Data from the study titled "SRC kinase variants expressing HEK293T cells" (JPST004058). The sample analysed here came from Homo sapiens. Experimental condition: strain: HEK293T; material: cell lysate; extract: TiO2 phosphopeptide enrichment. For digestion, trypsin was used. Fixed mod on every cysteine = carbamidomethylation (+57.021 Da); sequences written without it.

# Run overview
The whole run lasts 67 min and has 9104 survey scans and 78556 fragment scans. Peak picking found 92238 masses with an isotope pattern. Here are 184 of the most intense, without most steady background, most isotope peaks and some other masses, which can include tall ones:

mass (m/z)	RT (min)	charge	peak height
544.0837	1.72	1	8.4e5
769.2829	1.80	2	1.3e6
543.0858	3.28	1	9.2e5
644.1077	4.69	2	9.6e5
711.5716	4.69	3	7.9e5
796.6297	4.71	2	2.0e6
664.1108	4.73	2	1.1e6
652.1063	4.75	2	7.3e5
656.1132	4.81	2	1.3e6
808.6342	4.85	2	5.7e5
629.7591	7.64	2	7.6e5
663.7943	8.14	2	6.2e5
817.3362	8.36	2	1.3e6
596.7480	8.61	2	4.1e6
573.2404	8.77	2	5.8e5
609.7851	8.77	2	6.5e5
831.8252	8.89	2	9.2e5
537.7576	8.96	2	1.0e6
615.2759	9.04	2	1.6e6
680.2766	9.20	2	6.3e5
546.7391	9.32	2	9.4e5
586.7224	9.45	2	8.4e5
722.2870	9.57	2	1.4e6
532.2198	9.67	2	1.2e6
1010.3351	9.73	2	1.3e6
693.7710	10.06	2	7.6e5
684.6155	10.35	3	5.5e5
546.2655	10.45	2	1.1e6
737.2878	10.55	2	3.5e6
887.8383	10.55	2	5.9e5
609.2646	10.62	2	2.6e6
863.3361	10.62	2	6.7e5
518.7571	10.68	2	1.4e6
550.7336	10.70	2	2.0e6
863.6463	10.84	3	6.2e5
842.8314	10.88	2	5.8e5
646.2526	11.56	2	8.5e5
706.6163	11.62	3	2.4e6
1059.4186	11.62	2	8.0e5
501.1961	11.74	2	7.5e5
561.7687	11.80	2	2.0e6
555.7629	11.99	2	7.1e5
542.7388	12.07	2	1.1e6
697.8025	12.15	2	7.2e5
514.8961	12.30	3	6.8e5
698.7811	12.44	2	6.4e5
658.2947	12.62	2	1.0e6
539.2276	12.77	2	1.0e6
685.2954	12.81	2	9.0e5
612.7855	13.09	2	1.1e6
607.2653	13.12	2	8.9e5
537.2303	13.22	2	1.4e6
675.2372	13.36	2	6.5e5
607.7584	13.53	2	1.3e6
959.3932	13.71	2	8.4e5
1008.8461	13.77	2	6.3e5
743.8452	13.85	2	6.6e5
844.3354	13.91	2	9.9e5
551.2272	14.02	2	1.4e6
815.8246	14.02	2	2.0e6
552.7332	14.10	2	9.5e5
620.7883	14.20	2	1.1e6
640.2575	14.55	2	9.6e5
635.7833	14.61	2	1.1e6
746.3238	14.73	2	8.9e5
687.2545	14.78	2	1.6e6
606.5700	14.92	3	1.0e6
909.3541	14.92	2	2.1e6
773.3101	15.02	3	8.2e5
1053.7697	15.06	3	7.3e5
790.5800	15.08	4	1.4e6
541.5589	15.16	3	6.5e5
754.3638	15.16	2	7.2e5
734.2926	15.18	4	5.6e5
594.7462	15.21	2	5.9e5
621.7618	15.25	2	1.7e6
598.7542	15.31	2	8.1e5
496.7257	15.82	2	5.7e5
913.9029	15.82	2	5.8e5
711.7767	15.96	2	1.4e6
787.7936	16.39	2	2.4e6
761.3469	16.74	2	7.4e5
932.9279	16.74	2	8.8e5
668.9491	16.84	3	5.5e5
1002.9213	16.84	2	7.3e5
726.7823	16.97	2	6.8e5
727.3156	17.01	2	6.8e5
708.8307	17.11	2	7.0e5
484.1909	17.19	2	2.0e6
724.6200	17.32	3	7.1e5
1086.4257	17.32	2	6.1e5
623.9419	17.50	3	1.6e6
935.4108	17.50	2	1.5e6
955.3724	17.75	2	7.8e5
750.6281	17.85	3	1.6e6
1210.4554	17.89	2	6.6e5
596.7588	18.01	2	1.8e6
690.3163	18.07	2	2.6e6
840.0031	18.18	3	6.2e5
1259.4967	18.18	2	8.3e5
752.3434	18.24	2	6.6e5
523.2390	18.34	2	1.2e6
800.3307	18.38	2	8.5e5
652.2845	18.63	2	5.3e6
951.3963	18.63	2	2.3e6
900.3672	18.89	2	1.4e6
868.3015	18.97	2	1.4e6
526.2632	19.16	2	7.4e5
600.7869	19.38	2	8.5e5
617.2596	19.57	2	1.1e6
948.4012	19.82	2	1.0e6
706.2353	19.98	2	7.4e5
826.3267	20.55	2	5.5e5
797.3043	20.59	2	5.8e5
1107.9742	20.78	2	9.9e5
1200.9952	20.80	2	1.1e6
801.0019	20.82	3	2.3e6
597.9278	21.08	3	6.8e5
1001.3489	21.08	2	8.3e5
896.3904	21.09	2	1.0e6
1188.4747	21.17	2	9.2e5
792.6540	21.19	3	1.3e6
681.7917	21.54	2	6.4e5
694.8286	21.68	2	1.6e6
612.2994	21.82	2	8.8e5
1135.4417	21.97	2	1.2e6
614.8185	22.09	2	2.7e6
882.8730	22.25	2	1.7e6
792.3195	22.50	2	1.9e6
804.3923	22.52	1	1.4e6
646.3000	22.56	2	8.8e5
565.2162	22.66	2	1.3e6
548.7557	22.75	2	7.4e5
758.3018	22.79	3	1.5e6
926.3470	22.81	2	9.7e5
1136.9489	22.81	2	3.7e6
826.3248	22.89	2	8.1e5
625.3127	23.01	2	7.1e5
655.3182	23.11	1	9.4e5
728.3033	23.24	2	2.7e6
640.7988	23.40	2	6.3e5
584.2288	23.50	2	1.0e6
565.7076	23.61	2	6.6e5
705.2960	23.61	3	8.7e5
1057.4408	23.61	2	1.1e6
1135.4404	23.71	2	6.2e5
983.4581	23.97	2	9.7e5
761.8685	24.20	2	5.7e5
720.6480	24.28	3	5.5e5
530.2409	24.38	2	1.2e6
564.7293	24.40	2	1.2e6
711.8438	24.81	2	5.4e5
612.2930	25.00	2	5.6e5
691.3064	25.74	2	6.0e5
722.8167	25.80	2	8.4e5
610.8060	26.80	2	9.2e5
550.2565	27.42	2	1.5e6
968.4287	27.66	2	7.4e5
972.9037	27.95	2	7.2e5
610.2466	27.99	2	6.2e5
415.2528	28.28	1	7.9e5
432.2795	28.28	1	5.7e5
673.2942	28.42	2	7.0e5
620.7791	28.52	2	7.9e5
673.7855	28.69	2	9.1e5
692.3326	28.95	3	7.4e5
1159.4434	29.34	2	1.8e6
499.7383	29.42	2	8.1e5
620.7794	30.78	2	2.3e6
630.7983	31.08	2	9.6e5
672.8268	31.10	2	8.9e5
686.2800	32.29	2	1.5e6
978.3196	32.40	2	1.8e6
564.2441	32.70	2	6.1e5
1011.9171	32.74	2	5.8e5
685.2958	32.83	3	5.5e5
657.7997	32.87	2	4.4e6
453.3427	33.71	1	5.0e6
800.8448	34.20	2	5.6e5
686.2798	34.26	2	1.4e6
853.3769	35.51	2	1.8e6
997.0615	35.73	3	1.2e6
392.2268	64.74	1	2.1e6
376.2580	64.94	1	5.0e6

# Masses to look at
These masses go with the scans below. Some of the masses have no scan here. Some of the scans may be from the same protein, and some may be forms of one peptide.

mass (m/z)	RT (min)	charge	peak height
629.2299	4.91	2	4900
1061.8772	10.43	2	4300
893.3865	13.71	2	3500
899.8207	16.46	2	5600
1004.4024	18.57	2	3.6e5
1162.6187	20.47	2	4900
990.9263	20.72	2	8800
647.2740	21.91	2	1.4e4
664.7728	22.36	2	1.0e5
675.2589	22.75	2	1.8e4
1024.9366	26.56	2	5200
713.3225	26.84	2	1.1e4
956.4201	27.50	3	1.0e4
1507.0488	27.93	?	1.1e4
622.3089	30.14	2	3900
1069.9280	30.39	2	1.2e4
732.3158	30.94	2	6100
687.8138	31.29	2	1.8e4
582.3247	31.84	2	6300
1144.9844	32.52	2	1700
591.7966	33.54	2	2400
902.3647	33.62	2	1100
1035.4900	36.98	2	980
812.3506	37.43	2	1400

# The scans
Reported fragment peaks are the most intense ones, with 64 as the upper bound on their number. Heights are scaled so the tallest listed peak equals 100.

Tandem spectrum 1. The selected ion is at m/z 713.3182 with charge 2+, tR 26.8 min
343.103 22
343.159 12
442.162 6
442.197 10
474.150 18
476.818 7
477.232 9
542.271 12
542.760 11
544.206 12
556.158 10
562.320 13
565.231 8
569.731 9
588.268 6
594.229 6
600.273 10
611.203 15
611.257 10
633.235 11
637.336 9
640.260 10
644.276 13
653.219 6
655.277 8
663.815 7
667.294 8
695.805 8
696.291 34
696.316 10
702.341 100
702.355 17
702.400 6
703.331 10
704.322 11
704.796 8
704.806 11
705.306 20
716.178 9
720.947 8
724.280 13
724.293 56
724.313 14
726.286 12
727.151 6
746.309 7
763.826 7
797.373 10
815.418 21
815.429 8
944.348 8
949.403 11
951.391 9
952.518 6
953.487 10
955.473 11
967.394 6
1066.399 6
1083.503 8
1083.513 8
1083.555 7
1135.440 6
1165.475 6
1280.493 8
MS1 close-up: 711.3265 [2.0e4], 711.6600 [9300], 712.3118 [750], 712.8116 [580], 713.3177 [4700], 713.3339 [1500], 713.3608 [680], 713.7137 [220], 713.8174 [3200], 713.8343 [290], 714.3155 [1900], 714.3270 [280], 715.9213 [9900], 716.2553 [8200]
Rank 1: VY[Phospho]MHLPQTDNK
Confidence in the match: very strong, 99%
Fragment ions:
- 477.23: y4
- 702.34: y6
- 815.43: y7
- 1083.51: y9
- 542.27: y9 2+
- 343.10: b2
- 474.15: b3
- 611.20: b4
- 724.29: b5
- 949.40: b7
- 1165.48: b9
- 640.26: b10 2+
- 588.27: y5-NH3
- 343.16: y6-NH3 2+
- 655.28: y10-NH3 2+
- 696.29: a5
- 704.32: precursor-H2O 2+
- 704.81: precursor-NH3 2+
- 442.20: int(PQTD)

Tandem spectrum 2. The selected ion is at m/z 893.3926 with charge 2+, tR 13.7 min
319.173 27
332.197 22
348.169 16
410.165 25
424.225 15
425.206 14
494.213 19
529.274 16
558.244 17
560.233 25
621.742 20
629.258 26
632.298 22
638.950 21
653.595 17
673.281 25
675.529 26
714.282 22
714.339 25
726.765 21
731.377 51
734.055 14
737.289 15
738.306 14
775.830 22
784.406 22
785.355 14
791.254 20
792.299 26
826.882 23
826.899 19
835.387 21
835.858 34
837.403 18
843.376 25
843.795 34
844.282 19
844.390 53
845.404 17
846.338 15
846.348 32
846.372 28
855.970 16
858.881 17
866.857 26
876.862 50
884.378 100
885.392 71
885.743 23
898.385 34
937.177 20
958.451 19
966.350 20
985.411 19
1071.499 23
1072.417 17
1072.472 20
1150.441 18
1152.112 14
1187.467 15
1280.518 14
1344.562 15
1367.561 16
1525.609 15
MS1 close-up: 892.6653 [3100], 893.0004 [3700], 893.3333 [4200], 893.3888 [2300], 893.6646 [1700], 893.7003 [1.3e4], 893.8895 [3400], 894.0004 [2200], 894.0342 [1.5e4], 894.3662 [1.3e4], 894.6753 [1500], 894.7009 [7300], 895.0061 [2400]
Rank 1: QIAESANSSS[Phospho]PQSSAGGK
Confidence in the match: moderate, 75%
Could also be: QIAESANSS[Phospho]SPQSSAGGK (very weak, 20%)
Fragment ions (best match):
- 332.20: y4
- 731.38: y8
- 985.41: y10
- 1072.42: y11
- 629.26: y13 2+
- 1344.56: y14
- 737.29: y15 2+
- 714.34: b7
- 1280.52: b12
- 1367.56: b13
- 1525.61: b15
- 424.23: b4-H2O
- 425.21: b4-NH3
- 844.39: precursor-H3PO4 2+
- 884.38: precursor-H2O 2+

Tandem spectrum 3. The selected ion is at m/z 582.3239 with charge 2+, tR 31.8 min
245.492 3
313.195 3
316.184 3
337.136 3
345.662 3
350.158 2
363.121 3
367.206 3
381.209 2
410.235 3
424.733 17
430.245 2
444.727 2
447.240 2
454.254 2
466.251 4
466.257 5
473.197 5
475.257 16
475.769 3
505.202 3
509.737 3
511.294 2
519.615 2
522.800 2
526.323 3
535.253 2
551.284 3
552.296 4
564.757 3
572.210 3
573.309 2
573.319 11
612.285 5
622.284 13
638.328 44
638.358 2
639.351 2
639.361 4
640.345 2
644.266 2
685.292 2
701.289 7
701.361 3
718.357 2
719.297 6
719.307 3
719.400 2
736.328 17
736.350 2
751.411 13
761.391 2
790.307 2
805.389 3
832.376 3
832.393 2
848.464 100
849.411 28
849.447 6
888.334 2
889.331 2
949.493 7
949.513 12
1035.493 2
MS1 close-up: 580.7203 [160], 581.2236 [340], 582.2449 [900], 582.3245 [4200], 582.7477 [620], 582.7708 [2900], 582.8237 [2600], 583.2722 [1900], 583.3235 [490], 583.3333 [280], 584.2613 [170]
Rank 1: TLTPISAAYAR
Confidence in the match: very strong, 99%
Fragment ions:
- 551.28: y5
- 638.33: y6
- 751.41: y7
- 848.46: y8
- 424.73: y8 2+
- 949.51: y9
- 475.26: y9 2+
- 316.18: b3
- 526.32: b5
- 367.21: y7-H2O 2+
- 466.25: y9-H2O 2+
- 522.80: y10-H2O 2+
- 573.32: precursor-H2O 2+

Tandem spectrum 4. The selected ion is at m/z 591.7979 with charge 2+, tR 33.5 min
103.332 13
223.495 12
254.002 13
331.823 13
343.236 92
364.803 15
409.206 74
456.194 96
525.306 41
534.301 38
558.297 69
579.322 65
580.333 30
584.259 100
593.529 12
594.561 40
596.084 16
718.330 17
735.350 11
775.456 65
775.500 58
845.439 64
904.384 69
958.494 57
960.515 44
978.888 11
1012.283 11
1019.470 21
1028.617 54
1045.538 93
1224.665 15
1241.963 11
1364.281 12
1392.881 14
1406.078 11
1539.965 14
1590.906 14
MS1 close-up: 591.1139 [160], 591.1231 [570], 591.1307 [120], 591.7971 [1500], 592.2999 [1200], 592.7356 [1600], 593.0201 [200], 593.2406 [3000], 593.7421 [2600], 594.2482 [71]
Rank 1: HSLLQTLY[Phospho]K
Confidence in the match: strong, 90%
Fragment ions:
- 958.49: y7
- 1045.54: y8
- 579.32: b5
- 775.46: b7-H2O
- 1019.47: b8-NH3

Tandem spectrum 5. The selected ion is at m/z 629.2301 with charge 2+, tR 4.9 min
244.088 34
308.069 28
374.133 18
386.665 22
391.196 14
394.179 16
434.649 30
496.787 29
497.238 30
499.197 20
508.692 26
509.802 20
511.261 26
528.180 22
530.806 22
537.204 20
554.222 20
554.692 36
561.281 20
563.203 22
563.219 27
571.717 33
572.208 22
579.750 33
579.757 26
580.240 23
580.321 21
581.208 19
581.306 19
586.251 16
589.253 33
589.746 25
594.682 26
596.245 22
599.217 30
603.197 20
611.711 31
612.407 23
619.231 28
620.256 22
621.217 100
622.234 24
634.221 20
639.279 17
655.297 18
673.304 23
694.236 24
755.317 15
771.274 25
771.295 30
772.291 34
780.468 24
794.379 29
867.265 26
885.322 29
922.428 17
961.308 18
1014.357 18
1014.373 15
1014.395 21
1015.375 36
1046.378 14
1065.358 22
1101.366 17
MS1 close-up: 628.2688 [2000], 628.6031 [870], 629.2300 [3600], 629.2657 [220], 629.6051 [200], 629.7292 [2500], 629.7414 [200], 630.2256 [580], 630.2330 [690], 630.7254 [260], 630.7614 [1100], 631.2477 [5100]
Rank 1: DQENHY[Phospho]TDR
Confidence in the match: strong, 95%
Fragment ions:
- 391.20: y3
- 634.22: y4
- 771.27: y5
- 885.32: y6
- 1014.37: y7
- 571.72: y8 2+
- 244.09: b2
- 867.27: b6
- 434.65: y6-NH3 2+
- 563.20: y8-NH3 2+
- 580.24: precursor-H3PO4 2+

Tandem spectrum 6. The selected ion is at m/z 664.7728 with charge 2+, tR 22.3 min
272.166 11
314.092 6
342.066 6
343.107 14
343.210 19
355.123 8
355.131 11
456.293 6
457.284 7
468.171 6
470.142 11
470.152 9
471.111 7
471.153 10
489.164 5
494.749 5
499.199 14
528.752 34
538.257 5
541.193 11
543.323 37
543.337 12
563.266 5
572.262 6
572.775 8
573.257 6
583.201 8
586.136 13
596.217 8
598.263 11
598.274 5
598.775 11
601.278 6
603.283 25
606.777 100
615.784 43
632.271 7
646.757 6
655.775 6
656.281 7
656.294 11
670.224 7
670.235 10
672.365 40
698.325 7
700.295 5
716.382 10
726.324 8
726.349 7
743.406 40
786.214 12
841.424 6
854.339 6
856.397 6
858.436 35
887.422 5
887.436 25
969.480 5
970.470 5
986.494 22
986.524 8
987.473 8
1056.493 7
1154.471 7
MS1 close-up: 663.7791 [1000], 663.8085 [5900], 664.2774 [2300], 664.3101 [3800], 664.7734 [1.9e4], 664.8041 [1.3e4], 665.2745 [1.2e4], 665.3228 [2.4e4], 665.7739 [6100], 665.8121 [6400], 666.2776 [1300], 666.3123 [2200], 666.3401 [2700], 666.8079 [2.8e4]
Rank 1: SSS[Phospho]EDAESLAPR
Confidence in the match: strong, 95%
Fragment ions:
- 343.21: y3
- 456.29: y4
- 543.32: y5
- 672.37: y6
- 743.41: y7
- 858.44: y8
- 987.47: y9
- 1154.47: y10
- 342.07: b3
- 471.11: b4
- 586.14: b5
- 786.21: b7
- 1056.49: y10-H3PO4
- 528.75: y10-H3PO4 2+
- 572.26: y11-H3PO4 2+
- 615.78: precursor-H3PO4 2+
- 655.78: precursor-H2O 2+
- 656.28: precursor-H2O 2+ iso1

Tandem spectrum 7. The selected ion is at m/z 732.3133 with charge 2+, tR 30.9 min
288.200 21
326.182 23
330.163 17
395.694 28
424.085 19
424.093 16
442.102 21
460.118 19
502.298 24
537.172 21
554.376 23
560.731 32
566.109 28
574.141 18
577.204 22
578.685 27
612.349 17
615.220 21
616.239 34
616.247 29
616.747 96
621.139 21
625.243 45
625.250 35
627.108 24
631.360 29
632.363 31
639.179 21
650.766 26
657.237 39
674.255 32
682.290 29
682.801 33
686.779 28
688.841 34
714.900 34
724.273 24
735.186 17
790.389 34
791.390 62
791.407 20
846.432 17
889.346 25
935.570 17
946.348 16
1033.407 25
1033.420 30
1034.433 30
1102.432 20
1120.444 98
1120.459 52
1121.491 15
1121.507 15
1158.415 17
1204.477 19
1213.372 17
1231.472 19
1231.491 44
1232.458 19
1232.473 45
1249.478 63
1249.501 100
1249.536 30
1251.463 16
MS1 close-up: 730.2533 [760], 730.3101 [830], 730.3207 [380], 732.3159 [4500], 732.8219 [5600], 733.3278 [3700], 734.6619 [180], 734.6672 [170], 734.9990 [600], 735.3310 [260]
Rank 1: TIESY[Phospho]CQDVLR
Confidence in the match: very strong, 99%
Fragment ions:
- 288.20: y2
- 502.30: y4
- 790.39: y6
- 395.69: y6 2+
- 1033.42: y7
- 1120.44: y8
- 560.73: y8 2+
- 1249.50: y9
- 625.25: y9 2+
- 674.26: b5
- 612.35: y5-H2O
- 1102.43: y8-H2O
- 1231.47: y9-H2O
- 1232.46: y9-NH3
- 616.25: y9-H2O 2+
- 616.75: y9-NH3 2+
- 1158.42: b9-H2O
- 330.16: int(IES)

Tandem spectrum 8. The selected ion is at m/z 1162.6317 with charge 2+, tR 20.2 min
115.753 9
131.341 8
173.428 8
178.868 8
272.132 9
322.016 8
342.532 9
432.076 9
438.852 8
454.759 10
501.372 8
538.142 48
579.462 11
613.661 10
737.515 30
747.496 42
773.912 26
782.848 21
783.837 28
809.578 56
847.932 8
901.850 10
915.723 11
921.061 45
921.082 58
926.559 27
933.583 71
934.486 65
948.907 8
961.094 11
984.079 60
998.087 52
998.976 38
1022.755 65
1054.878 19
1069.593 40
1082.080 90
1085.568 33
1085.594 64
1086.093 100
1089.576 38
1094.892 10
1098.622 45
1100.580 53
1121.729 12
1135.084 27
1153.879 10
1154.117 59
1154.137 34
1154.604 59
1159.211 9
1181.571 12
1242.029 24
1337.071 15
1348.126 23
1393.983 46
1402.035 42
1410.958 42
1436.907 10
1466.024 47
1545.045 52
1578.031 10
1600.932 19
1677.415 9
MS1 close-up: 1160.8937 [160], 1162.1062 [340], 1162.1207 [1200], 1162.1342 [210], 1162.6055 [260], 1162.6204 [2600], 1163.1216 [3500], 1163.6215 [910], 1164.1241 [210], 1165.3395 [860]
Rank 1: not identified

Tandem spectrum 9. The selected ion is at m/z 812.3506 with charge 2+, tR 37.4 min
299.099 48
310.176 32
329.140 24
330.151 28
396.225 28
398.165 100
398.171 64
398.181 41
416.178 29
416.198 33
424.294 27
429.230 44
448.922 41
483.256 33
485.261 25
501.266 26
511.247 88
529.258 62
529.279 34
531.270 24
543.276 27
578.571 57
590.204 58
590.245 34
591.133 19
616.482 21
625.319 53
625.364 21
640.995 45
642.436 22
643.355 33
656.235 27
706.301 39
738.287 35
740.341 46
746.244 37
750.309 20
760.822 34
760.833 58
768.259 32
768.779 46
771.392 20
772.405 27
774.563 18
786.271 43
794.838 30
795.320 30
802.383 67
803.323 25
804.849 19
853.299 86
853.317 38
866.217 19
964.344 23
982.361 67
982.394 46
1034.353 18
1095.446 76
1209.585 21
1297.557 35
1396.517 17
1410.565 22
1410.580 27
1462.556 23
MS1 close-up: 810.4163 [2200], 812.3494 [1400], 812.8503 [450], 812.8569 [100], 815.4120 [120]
Rank 1: NVDSILEDY[Phospho]ANYK
Confidence in the match: very strong, 98%
Fragment ions:
- 310.18: y2
- 738.29: y5
- 853.32: y6
- 982.36: y7
- 1095.45: y8
- 1410.58: y11
- 329.14: b3
- 416.18: b4
- 529.26: b5
- 771.39: b7
- 964.34: y7-H2O
- 398.17: b4-H2O
- 511.25: b5-H2O
- 625.32: b6-NH3
- 501.27: a5

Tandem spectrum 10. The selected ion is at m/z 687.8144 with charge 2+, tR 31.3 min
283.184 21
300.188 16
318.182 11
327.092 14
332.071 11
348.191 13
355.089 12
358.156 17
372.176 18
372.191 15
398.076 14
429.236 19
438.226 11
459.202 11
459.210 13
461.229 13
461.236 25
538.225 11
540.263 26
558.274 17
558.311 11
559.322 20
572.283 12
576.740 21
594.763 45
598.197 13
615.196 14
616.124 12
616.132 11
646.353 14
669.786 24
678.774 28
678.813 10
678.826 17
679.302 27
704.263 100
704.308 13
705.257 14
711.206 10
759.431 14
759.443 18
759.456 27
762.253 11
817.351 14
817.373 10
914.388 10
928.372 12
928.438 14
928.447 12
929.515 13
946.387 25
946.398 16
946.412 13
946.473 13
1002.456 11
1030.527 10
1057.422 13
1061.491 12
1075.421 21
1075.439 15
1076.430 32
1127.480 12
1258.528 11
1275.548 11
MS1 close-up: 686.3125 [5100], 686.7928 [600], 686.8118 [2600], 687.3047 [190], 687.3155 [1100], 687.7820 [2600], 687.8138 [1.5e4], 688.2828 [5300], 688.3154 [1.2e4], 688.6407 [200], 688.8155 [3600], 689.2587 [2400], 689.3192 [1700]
Rank 1: unidentified

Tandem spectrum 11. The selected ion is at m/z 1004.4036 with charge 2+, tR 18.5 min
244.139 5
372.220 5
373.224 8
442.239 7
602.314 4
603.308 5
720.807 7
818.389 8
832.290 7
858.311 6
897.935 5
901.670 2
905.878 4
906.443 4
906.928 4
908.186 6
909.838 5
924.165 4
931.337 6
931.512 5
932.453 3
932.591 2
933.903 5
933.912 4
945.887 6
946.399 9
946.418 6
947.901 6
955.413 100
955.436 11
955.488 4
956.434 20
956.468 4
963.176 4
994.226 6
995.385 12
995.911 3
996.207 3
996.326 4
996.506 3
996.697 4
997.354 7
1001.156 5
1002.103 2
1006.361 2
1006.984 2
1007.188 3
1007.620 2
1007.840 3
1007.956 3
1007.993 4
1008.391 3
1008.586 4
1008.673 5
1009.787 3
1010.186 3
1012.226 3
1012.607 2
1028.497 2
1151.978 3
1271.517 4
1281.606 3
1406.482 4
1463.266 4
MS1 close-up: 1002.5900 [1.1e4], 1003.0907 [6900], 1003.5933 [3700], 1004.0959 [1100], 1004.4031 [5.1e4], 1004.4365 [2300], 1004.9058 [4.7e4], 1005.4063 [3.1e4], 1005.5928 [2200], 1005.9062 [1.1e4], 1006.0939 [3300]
Rank 1: SRPTS[Phospho]EGSDIES[Phospho]TEPQK
Confidence in the match: weak, 40%
Could also be: SRPTSEGS[Phospho]DIES[Phospho]TEPQK (very weak, 25%); SRPTS[Phospho]EGS[Phospho]DIESTEPQK (very weak, 15%)
Fragment ions (best match):
- 372.22: y3
- 602.31: y5
- 244.14: b2
- 442.24: b4
- 997.35: b9
- 1406.48: b12
- 931.34: b16 2+
- 1028.50: y9-H3PO4
- 858.31: b15-H2O 2+
- 955.41: precursor-H3PO4 2+
- 995.39: precursor-H2O 2+

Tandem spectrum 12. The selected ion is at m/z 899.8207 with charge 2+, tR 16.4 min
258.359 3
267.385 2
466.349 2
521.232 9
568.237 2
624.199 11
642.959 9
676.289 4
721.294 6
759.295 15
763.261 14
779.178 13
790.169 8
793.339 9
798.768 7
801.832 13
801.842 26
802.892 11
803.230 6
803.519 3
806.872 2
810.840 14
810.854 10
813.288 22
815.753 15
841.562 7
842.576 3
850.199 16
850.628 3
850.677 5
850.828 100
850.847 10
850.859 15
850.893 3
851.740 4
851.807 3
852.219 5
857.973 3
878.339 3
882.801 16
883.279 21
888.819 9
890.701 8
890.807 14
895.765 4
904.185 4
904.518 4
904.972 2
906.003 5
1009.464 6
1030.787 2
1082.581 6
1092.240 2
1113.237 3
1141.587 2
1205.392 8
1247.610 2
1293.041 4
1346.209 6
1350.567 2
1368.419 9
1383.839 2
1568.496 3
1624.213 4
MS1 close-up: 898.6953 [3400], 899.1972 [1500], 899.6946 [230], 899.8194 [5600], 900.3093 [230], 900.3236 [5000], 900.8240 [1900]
Rank 1: NS[Phospho]S[Phospho]PEDRYEEQER
Confidence in the match: strong, 85%
Fragment ions:
- 1009.46: y7
- 1350.57: y10
- 759.30: y11 2+
- 790.17: b6
- 850.83: precursor-H3PO4 2+
- 890.81: precursor-H2O 2+

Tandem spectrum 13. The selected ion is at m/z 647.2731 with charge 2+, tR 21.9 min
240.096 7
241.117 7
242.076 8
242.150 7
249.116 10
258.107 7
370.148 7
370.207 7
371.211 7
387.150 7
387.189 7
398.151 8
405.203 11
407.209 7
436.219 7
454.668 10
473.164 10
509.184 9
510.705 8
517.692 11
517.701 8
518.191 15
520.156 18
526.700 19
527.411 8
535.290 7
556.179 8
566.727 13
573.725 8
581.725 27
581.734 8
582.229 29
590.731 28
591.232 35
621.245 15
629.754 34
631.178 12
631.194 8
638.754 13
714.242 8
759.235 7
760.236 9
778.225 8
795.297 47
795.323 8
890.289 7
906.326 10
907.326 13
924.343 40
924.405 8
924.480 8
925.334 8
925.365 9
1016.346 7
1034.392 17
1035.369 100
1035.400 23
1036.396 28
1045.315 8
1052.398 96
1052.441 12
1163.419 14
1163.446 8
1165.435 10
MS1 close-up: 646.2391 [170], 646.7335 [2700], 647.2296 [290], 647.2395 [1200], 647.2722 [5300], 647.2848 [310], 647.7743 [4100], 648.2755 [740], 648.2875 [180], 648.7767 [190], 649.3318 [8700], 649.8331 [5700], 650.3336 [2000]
Rank 1: LQQEFY[Phospho]EEK
Confidence in the match: very strong, 99%
Fragment ions:
- 405.20: y3
- 795.30: y5
- 398.15: y5 2+
- 924.34: y6
- 1052.40: y7
- 526.70: y7 2+
- 590.73: y8 2+
- 242.15: b2
- 370.21: b3
- 387.19: y3-H2O
- 631.19: y4-NH3
- 906.33: y6-H2O
- 1034.39: y7-H2O
- 1035.37: y7-NH3
- 517.70: y7-H2O 2+
- 518.19: y7-NH3 2+
- 1163.42: y8-NH3
- 581.73: y8-H2O 2+
- 638.75: precursor-NH3 2+
- 240.10: int(QE-H2O)
- 258.11: int(QE)
- 582.23: y8-H2O 2+ iso1
- 591.23: y8 2+ iso1

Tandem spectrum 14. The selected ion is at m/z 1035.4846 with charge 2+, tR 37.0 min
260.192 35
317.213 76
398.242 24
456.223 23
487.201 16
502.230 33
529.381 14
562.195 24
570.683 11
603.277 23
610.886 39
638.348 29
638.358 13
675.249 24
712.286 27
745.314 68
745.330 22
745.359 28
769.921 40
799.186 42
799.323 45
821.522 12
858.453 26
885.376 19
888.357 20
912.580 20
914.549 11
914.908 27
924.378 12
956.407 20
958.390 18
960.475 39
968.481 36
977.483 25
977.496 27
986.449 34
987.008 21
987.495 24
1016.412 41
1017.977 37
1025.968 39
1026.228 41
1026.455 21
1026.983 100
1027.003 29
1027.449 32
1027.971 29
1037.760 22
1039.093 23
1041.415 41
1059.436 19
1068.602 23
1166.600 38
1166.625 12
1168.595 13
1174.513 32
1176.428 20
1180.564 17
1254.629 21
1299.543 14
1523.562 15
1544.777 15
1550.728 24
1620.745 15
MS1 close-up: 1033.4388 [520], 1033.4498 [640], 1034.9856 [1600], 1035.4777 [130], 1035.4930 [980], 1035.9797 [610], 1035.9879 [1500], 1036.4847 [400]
Rank 1: QLMEQDASSS[Phospho]PSAQVIGLK isolated at M+1
Confidence in the match: very weak, 30%
Could also be: QLMEQDASSSPS[Phospho]AQVIGLK isolated at M+1 (very weak, 15%); QLMEQDASS[Phospho]SPSAQVIGLK isolated at M+1 (very weak, 10%)
Fragment ions (best match):
- 260.19: y2
- 317.21: y3
- 529.38: y5
- 1166.60: y11
- 502.23: b4
- 745.31: b6
- 1068.60: y11-H3PO4
- 1550.73: y15-NH3
- 799.32: b7-NH3
- 885.38: b8-H2O
- 1059.44: b10-H3PO4
- 1523.56: b14-NH3
- 1025.97: precursor-H2O 2+
- 1026.46: precursor-NH3 2+

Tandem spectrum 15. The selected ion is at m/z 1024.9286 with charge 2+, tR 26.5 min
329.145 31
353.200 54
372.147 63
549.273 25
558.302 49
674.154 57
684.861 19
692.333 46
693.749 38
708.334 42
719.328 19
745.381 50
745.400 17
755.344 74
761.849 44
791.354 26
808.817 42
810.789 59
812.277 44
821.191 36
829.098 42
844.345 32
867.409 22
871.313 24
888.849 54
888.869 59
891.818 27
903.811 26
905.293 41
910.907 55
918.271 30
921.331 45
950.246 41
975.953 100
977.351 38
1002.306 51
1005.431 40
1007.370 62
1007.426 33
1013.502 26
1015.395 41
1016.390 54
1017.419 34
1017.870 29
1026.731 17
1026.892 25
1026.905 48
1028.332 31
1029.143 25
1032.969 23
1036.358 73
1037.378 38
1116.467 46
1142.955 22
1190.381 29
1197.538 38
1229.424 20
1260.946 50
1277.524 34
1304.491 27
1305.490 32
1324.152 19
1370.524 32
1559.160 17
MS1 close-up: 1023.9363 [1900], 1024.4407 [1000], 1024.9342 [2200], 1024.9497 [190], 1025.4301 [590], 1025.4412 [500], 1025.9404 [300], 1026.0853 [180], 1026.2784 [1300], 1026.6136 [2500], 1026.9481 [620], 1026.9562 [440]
Rank 1: HITSEADS[Phospho]DPGNPVELCK
Confidence in the match: weak, 40%
Could also be: HITS[Phospho]EADSDPGNPVELCK (very weak, 35%); HIT[Phospho]SEADSDPGNPVELCK (very weak, 10%)
Fragment ions (best match):
- 549.27: y4
- 745.40: y6
- 1013.50: y9
- 921.33: b8
- 1036.36: b9
- 1304.49: b12
- 1197.54: y11-H3PO4
- 1277.52: y11-H2O
- 975.95: precursor-H3PO4 2+
- 1305.49: b12 iso1

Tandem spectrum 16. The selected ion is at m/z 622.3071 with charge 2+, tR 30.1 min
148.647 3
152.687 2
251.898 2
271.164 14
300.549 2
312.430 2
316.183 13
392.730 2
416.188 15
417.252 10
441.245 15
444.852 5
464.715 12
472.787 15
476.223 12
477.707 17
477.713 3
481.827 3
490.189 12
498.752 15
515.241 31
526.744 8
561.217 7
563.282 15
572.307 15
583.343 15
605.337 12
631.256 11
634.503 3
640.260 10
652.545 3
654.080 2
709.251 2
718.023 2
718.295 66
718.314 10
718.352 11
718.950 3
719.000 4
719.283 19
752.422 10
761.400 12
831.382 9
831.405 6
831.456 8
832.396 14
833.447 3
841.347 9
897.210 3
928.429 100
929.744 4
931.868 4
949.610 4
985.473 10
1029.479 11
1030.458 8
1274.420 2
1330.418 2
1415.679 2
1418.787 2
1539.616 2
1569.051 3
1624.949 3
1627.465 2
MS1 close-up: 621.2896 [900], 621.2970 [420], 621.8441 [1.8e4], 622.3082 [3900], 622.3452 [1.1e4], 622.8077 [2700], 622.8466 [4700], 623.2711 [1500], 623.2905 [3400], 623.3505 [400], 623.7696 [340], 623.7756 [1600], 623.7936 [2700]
Against scan 3, the neutral mass is about 79.97 Da heavier. Recurring here: that scan's b3. Moved by the same mass, divided by the ion's charge: that scan's y5 to 631.26, y6 to 718.30, y7 to 831.38, y8 to 928.43, y8 2+ to 464.72.
Rank 1: TLTPISAAY[Phospho]AR
Confidence in the match: very strong, 99%
Fragment ions:
- 631.26: y5
- 718.30: y6
- 831.38: y7
- 416.19: y7 2+
- 928.43: y8
- 464.72: y8 2+
- 1029.48: y9
- 515.24: y9 2+
- 316.18: b3

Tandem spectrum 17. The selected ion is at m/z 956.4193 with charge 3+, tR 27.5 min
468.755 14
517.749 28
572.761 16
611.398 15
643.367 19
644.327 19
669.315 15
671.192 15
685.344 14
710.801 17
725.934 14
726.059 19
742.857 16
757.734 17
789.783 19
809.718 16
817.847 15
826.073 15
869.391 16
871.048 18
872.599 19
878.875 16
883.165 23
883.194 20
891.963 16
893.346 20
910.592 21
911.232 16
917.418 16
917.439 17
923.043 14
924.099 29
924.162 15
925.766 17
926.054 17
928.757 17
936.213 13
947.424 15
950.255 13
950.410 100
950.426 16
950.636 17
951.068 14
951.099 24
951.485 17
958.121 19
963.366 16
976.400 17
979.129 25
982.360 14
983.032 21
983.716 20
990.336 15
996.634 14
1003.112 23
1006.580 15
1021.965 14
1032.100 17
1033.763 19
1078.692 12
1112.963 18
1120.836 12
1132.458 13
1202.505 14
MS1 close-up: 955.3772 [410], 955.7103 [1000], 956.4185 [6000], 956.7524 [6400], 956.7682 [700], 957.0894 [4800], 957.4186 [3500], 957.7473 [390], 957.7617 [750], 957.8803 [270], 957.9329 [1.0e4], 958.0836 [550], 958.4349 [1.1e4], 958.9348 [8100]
Rank 1: EEASLLSHS[Phospho]PGTSNQSQPCS[Phospho]PKPIR
Confidence in the match: very weak, 30%
Could also be: EEASLLS[Phospho]HSPGTSNQSQPCS[Phospho]PKPIR (very weak, 15%)
Fragment ions (best match):
- 517.75: y8 2+
- 917.42: y16 2+
- 1112.96: y19 2+
- 468.76: y8-H3PO4 2+
- 572.76: y9-H2O 2+
- 950.41: precursor-H2O 3+

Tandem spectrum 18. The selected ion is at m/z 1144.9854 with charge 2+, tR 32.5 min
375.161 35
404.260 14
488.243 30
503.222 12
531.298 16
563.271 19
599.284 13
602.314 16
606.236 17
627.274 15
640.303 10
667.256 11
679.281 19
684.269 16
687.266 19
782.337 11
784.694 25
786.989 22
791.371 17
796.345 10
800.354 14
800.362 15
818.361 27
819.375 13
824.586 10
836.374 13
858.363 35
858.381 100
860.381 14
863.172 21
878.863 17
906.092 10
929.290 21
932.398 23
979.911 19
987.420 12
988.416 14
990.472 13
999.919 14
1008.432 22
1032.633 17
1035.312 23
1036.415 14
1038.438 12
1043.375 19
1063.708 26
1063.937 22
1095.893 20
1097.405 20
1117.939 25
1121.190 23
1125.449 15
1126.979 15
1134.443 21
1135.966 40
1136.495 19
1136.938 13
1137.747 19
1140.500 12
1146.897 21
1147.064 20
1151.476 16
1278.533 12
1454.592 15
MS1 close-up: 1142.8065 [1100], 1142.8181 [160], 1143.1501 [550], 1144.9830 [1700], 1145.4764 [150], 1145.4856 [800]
Rank 1: SWTSSSSLSDTYEPNY[Phospho]GTVK
Confidence in the match: moderate, 80%
Could also be: SWTSSSSLSDTYEPNYGT[Phospho]VK (very weak, 10%)
Fragment ions (best match):
- 858.38: y7
- 987.42: y8
- 1008.43: y18 2+
- 375.16: b3
- 836.37: b8
- 1038.44: b10
- 999.92: y18-NH3 2+
- 818.36: b8-H2O
- 1135.97: precursor-H2O 2+
- 988.42: y8 iso1

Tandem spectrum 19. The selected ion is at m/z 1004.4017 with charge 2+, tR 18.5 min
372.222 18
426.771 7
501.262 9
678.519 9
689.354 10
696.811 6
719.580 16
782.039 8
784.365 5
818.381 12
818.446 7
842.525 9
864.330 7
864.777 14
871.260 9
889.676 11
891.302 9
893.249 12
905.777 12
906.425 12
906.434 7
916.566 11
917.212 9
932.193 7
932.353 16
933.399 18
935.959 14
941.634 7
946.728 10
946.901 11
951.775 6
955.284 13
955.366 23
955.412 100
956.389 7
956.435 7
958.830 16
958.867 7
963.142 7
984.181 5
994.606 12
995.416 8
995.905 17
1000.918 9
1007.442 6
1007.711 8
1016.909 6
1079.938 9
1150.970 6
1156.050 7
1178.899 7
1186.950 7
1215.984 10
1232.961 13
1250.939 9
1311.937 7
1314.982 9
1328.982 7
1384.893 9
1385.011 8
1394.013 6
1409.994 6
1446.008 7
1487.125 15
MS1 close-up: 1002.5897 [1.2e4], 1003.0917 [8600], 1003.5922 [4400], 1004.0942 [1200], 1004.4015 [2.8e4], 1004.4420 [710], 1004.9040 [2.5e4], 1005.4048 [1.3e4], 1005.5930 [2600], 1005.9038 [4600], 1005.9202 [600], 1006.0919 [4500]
Rank 1: S[Phospho]RPTSEGS[Phospho]DIESTEPQK
Confidence in the match: weak, 45%
Could also be: S[Phospho]RPTS[Phospho]EGSDIESTEPQK (very weak, 15%); SRPTS[Phospho]EGS[Phospho]DIESTEPQK (very weak, 15%); S[Phospho]RPT[Phospho]SEGSDIESTEPQK (very weak, 5%)
Fragment ions (best match):
- 372.22: y3
- 501.26: y4
- 689.35: y6
- 818.38: y7
- 864.33: b8-H3PO4
- 955.41: precursor-H3PO4 2+
- 995.91: precursor-NH3 2+

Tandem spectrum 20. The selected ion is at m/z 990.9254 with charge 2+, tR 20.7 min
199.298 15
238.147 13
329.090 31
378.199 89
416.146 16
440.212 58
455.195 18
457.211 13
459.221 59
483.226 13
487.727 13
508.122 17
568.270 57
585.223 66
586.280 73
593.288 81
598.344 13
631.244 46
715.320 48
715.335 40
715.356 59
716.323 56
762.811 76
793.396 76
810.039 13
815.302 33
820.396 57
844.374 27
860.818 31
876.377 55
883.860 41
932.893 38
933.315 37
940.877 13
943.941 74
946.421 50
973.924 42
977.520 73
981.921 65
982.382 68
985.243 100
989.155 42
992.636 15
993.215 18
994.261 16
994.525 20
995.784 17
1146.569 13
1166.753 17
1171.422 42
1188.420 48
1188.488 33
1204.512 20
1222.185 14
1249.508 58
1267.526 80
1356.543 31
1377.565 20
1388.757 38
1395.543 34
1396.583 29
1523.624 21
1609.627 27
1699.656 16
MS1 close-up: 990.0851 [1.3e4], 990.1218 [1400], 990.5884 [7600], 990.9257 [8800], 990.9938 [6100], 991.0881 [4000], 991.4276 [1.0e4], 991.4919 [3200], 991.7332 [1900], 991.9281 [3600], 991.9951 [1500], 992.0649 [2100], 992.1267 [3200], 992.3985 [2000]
Rank 1: ITNEQEETY[Phospho]SLSQSSGK
Confidence in the match: strong, 95%
Fragment ions:
- 378.20: y4
- 593.29: y6
- 793.40: y8
- 1395.54: y12
- 1523.62: y13
- 883.86: y15 2+
- 586.28: b5
- 715.32: b6
- 844.37: b7
- 1249.51: y11-NH3
- 1377.57: y12-H2O
- 440.21: b4-H2O
- 568.27: b5-H2O
- 1171.42: b9-NH3
- 981.92: precursor-H2O 2+

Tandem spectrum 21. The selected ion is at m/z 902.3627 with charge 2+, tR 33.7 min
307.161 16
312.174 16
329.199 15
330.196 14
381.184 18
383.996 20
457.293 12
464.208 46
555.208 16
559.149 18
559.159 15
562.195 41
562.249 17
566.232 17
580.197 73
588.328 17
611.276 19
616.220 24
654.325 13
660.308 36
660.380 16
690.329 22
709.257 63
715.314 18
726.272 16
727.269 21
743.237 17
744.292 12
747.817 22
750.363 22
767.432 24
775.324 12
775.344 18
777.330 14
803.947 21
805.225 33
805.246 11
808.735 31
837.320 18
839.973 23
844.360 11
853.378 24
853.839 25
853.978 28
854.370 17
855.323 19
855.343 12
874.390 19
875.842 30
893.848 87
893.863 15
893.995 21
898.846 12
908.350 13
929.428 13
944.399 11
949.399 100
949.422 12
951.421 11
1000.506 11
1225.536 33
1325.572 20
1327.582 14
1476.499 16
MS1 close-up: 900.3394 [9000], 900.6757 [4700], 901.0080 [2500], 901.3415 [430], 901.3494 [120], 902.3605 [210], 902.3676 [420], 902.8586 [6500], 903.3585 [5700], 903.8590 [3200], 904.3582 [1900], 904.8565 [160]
Rank 1: [Gln->pyro-Glu]-QSS[Phospho]LTFQSSDPEQMR
Confidence in the match: weak, 60%
Could also be: [Gln->pyro-Glu]-QS[Phospho]SLTFQSSDPEQMR (very weak, 30%)
Fragment ions (best match):
- 660.31: y5
- 775.34: y6
- 949.40: y8
- 1325.57: y11
- 580.20: b5
- 727.27: b6
- 855.32: b7
- 844.36: y7-H2O
- 562.20: b5-H2O
- 709.26: b6-H2O
- 837.32: b7-H2O
- 853.38: precursor-H3PO4 2+
- 893.85: precursor-NH3 2+
- 464.21: int(TFQS)

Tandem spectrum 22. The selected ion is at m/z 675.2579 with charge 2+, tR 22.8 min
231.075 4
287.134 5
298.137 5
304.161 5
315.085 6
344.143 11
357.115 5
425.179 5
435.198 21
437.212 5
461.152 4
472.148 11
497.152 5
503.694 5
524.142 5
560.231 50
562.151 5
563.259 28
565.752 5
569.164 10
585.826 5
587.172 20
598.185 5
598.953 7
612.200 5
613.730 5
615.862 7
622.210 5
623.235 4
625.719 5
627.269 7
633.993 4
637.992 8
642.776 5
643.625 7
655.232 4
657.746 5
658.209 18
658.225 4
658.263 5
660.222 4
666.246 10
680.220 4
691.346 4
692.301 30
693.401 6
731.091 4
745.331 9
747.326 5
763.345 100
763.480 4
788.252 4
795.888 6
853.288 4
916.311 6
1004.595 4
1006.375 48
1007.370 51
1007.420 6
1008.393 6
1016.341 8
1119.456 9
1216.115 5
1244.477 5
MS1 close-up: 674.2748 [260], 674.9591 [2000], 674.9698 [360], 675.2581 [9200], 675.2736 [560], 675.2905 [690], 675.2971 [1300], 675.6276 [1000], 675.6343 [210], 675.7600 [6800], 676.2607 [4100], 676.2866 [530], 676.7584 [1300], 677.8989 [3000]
Rank 1: DDLY[Phospho]AEQMER
Confidence in the match: very strong, 99%
Fragment ions:
- 304.16: y2
- 435.20: y3
- 563.26: y4
- 692.30: y5
- 763.35: y6
- 1006.38: y7
- 503.69: y7 2+
- 1119.46: y8
- 560.23: y8 2+
- 344.14: b3
- 587.17: b4
- 658.21: b5
- 287.13: y2-NH3
- 745.33: y6-H2O
- 569.16: b4-H2O
- 666.25: precursor-H2O 2+
- 472.15: int(DLY[Phospho])
- 1007.37: y7 iso1

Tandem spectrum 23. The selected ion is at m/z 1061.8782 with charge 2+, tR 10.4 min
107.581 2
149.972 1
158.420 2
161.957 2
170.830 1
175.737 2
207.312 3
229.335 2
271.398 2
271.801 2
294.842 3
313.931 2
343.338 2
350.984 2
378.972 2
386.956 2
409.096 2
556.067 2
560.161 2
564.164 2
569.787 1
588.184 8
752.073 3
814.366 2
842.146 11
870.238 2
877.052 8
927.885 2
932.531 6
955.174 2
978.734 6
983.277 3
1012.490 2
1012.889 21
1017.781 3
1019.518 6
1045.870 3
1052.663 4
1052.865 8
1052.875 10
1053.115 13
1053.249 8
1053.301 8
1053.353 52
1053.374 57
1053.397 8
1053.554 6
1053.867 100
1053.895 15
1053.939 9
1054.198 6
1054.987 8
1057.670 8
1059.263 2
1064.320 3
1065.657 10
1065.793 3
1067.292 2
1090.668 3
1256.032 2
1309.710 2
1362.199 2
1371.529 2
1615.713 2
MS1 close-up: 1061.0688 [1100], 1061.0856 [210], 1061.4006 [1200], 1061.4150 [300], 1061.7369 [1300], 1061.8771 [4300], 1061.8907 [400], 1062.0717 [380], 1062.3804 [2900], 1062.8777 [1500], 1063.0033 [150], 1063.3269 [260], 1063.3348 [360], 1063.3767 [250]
Rank 1: none found

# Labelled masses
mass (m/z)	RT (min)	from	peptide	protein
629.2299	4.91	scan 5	DQENHY[Phospho]TDR	NSRP1
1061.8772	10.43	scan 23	unlabelled	-
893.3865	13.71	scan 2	QIAESANSSS[Phospho]PQSSAGGK (site uncertain)	HELZ
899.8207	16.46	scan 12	NS[Phospho]S[Phospho]PEDRYEEQER	CWC22
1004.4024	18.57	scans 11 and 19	S[Phospho]RPTSEGS[Phospho]DIESTEPQK (only a guess)	LARP7, if the peptide is right
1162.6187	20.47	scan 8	unlabelled	-
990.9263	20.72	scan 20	ITNEQEETY[Phospho]SLSQSSGK	SGO2
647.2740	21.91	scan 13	LQQEFY[Phospho]EEK	BCL9
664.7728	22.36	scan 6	SSS[Phospho]EDAESLAPR	LARP7
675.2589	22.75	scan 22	DDLY[Phospho]AEQMER	SUPT16H
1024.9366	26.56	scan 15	HITSEADS[Phospho]DPGNPVELCK (site uncertain)	SGO2
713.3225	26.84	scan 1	VY[Phospho]MHLPQTDNK	POLR2A
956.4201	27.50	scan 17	EEASLLSHS[Phospho]PGTSNQSQPCS[Phospho]PKPIR (only a guess)	PCIF1, if the peptide is right
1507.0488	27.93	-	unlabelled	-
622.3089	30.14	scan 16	TLTPISAAY[Phospho]AR	ATIC
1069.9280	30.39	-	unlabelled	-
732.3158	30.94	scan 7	TIESY[Phospho]CQDVLR	GNL3L
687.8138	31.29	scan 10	unlabelled	-
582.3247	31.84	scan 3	TLTPISAAYAR	ATIC
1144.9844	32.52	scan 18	SWTSSSSLSDTYEPNY[Phospho]GTVK (site uncertain)	RAPGEF6
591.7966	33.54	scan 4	HSLLQTLY[Phospho]K	RANGAP1
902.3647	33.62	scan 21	[Gln->pyro-Glu]-QSS[Phospho]LTFQSSDPEQMR (site uncertain)	COBLL1
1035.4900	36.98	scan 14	QLMEQDASSS[Phospho]PSAQVIGLK isolated at M+1 (only a guess)	OSBPL3, if the peptide is right
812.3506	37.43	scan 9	NVDSILEDY[Phospho]ANYK	MORF4L1

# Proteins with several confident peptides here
- Scans 6 and 11: 2 peptides of La-related protein 7 (LARP7, Q4G0J3). These scans cover residues 254-270 and 298-309 of its 582 residues. Scan 19 may belong here too.
- Scans 15 and 20: 2 peptides of Shugoshin 2 (SGO2, Q562F6). These scans cover residues 496-512 and 1025-1042 of its 1265 residues.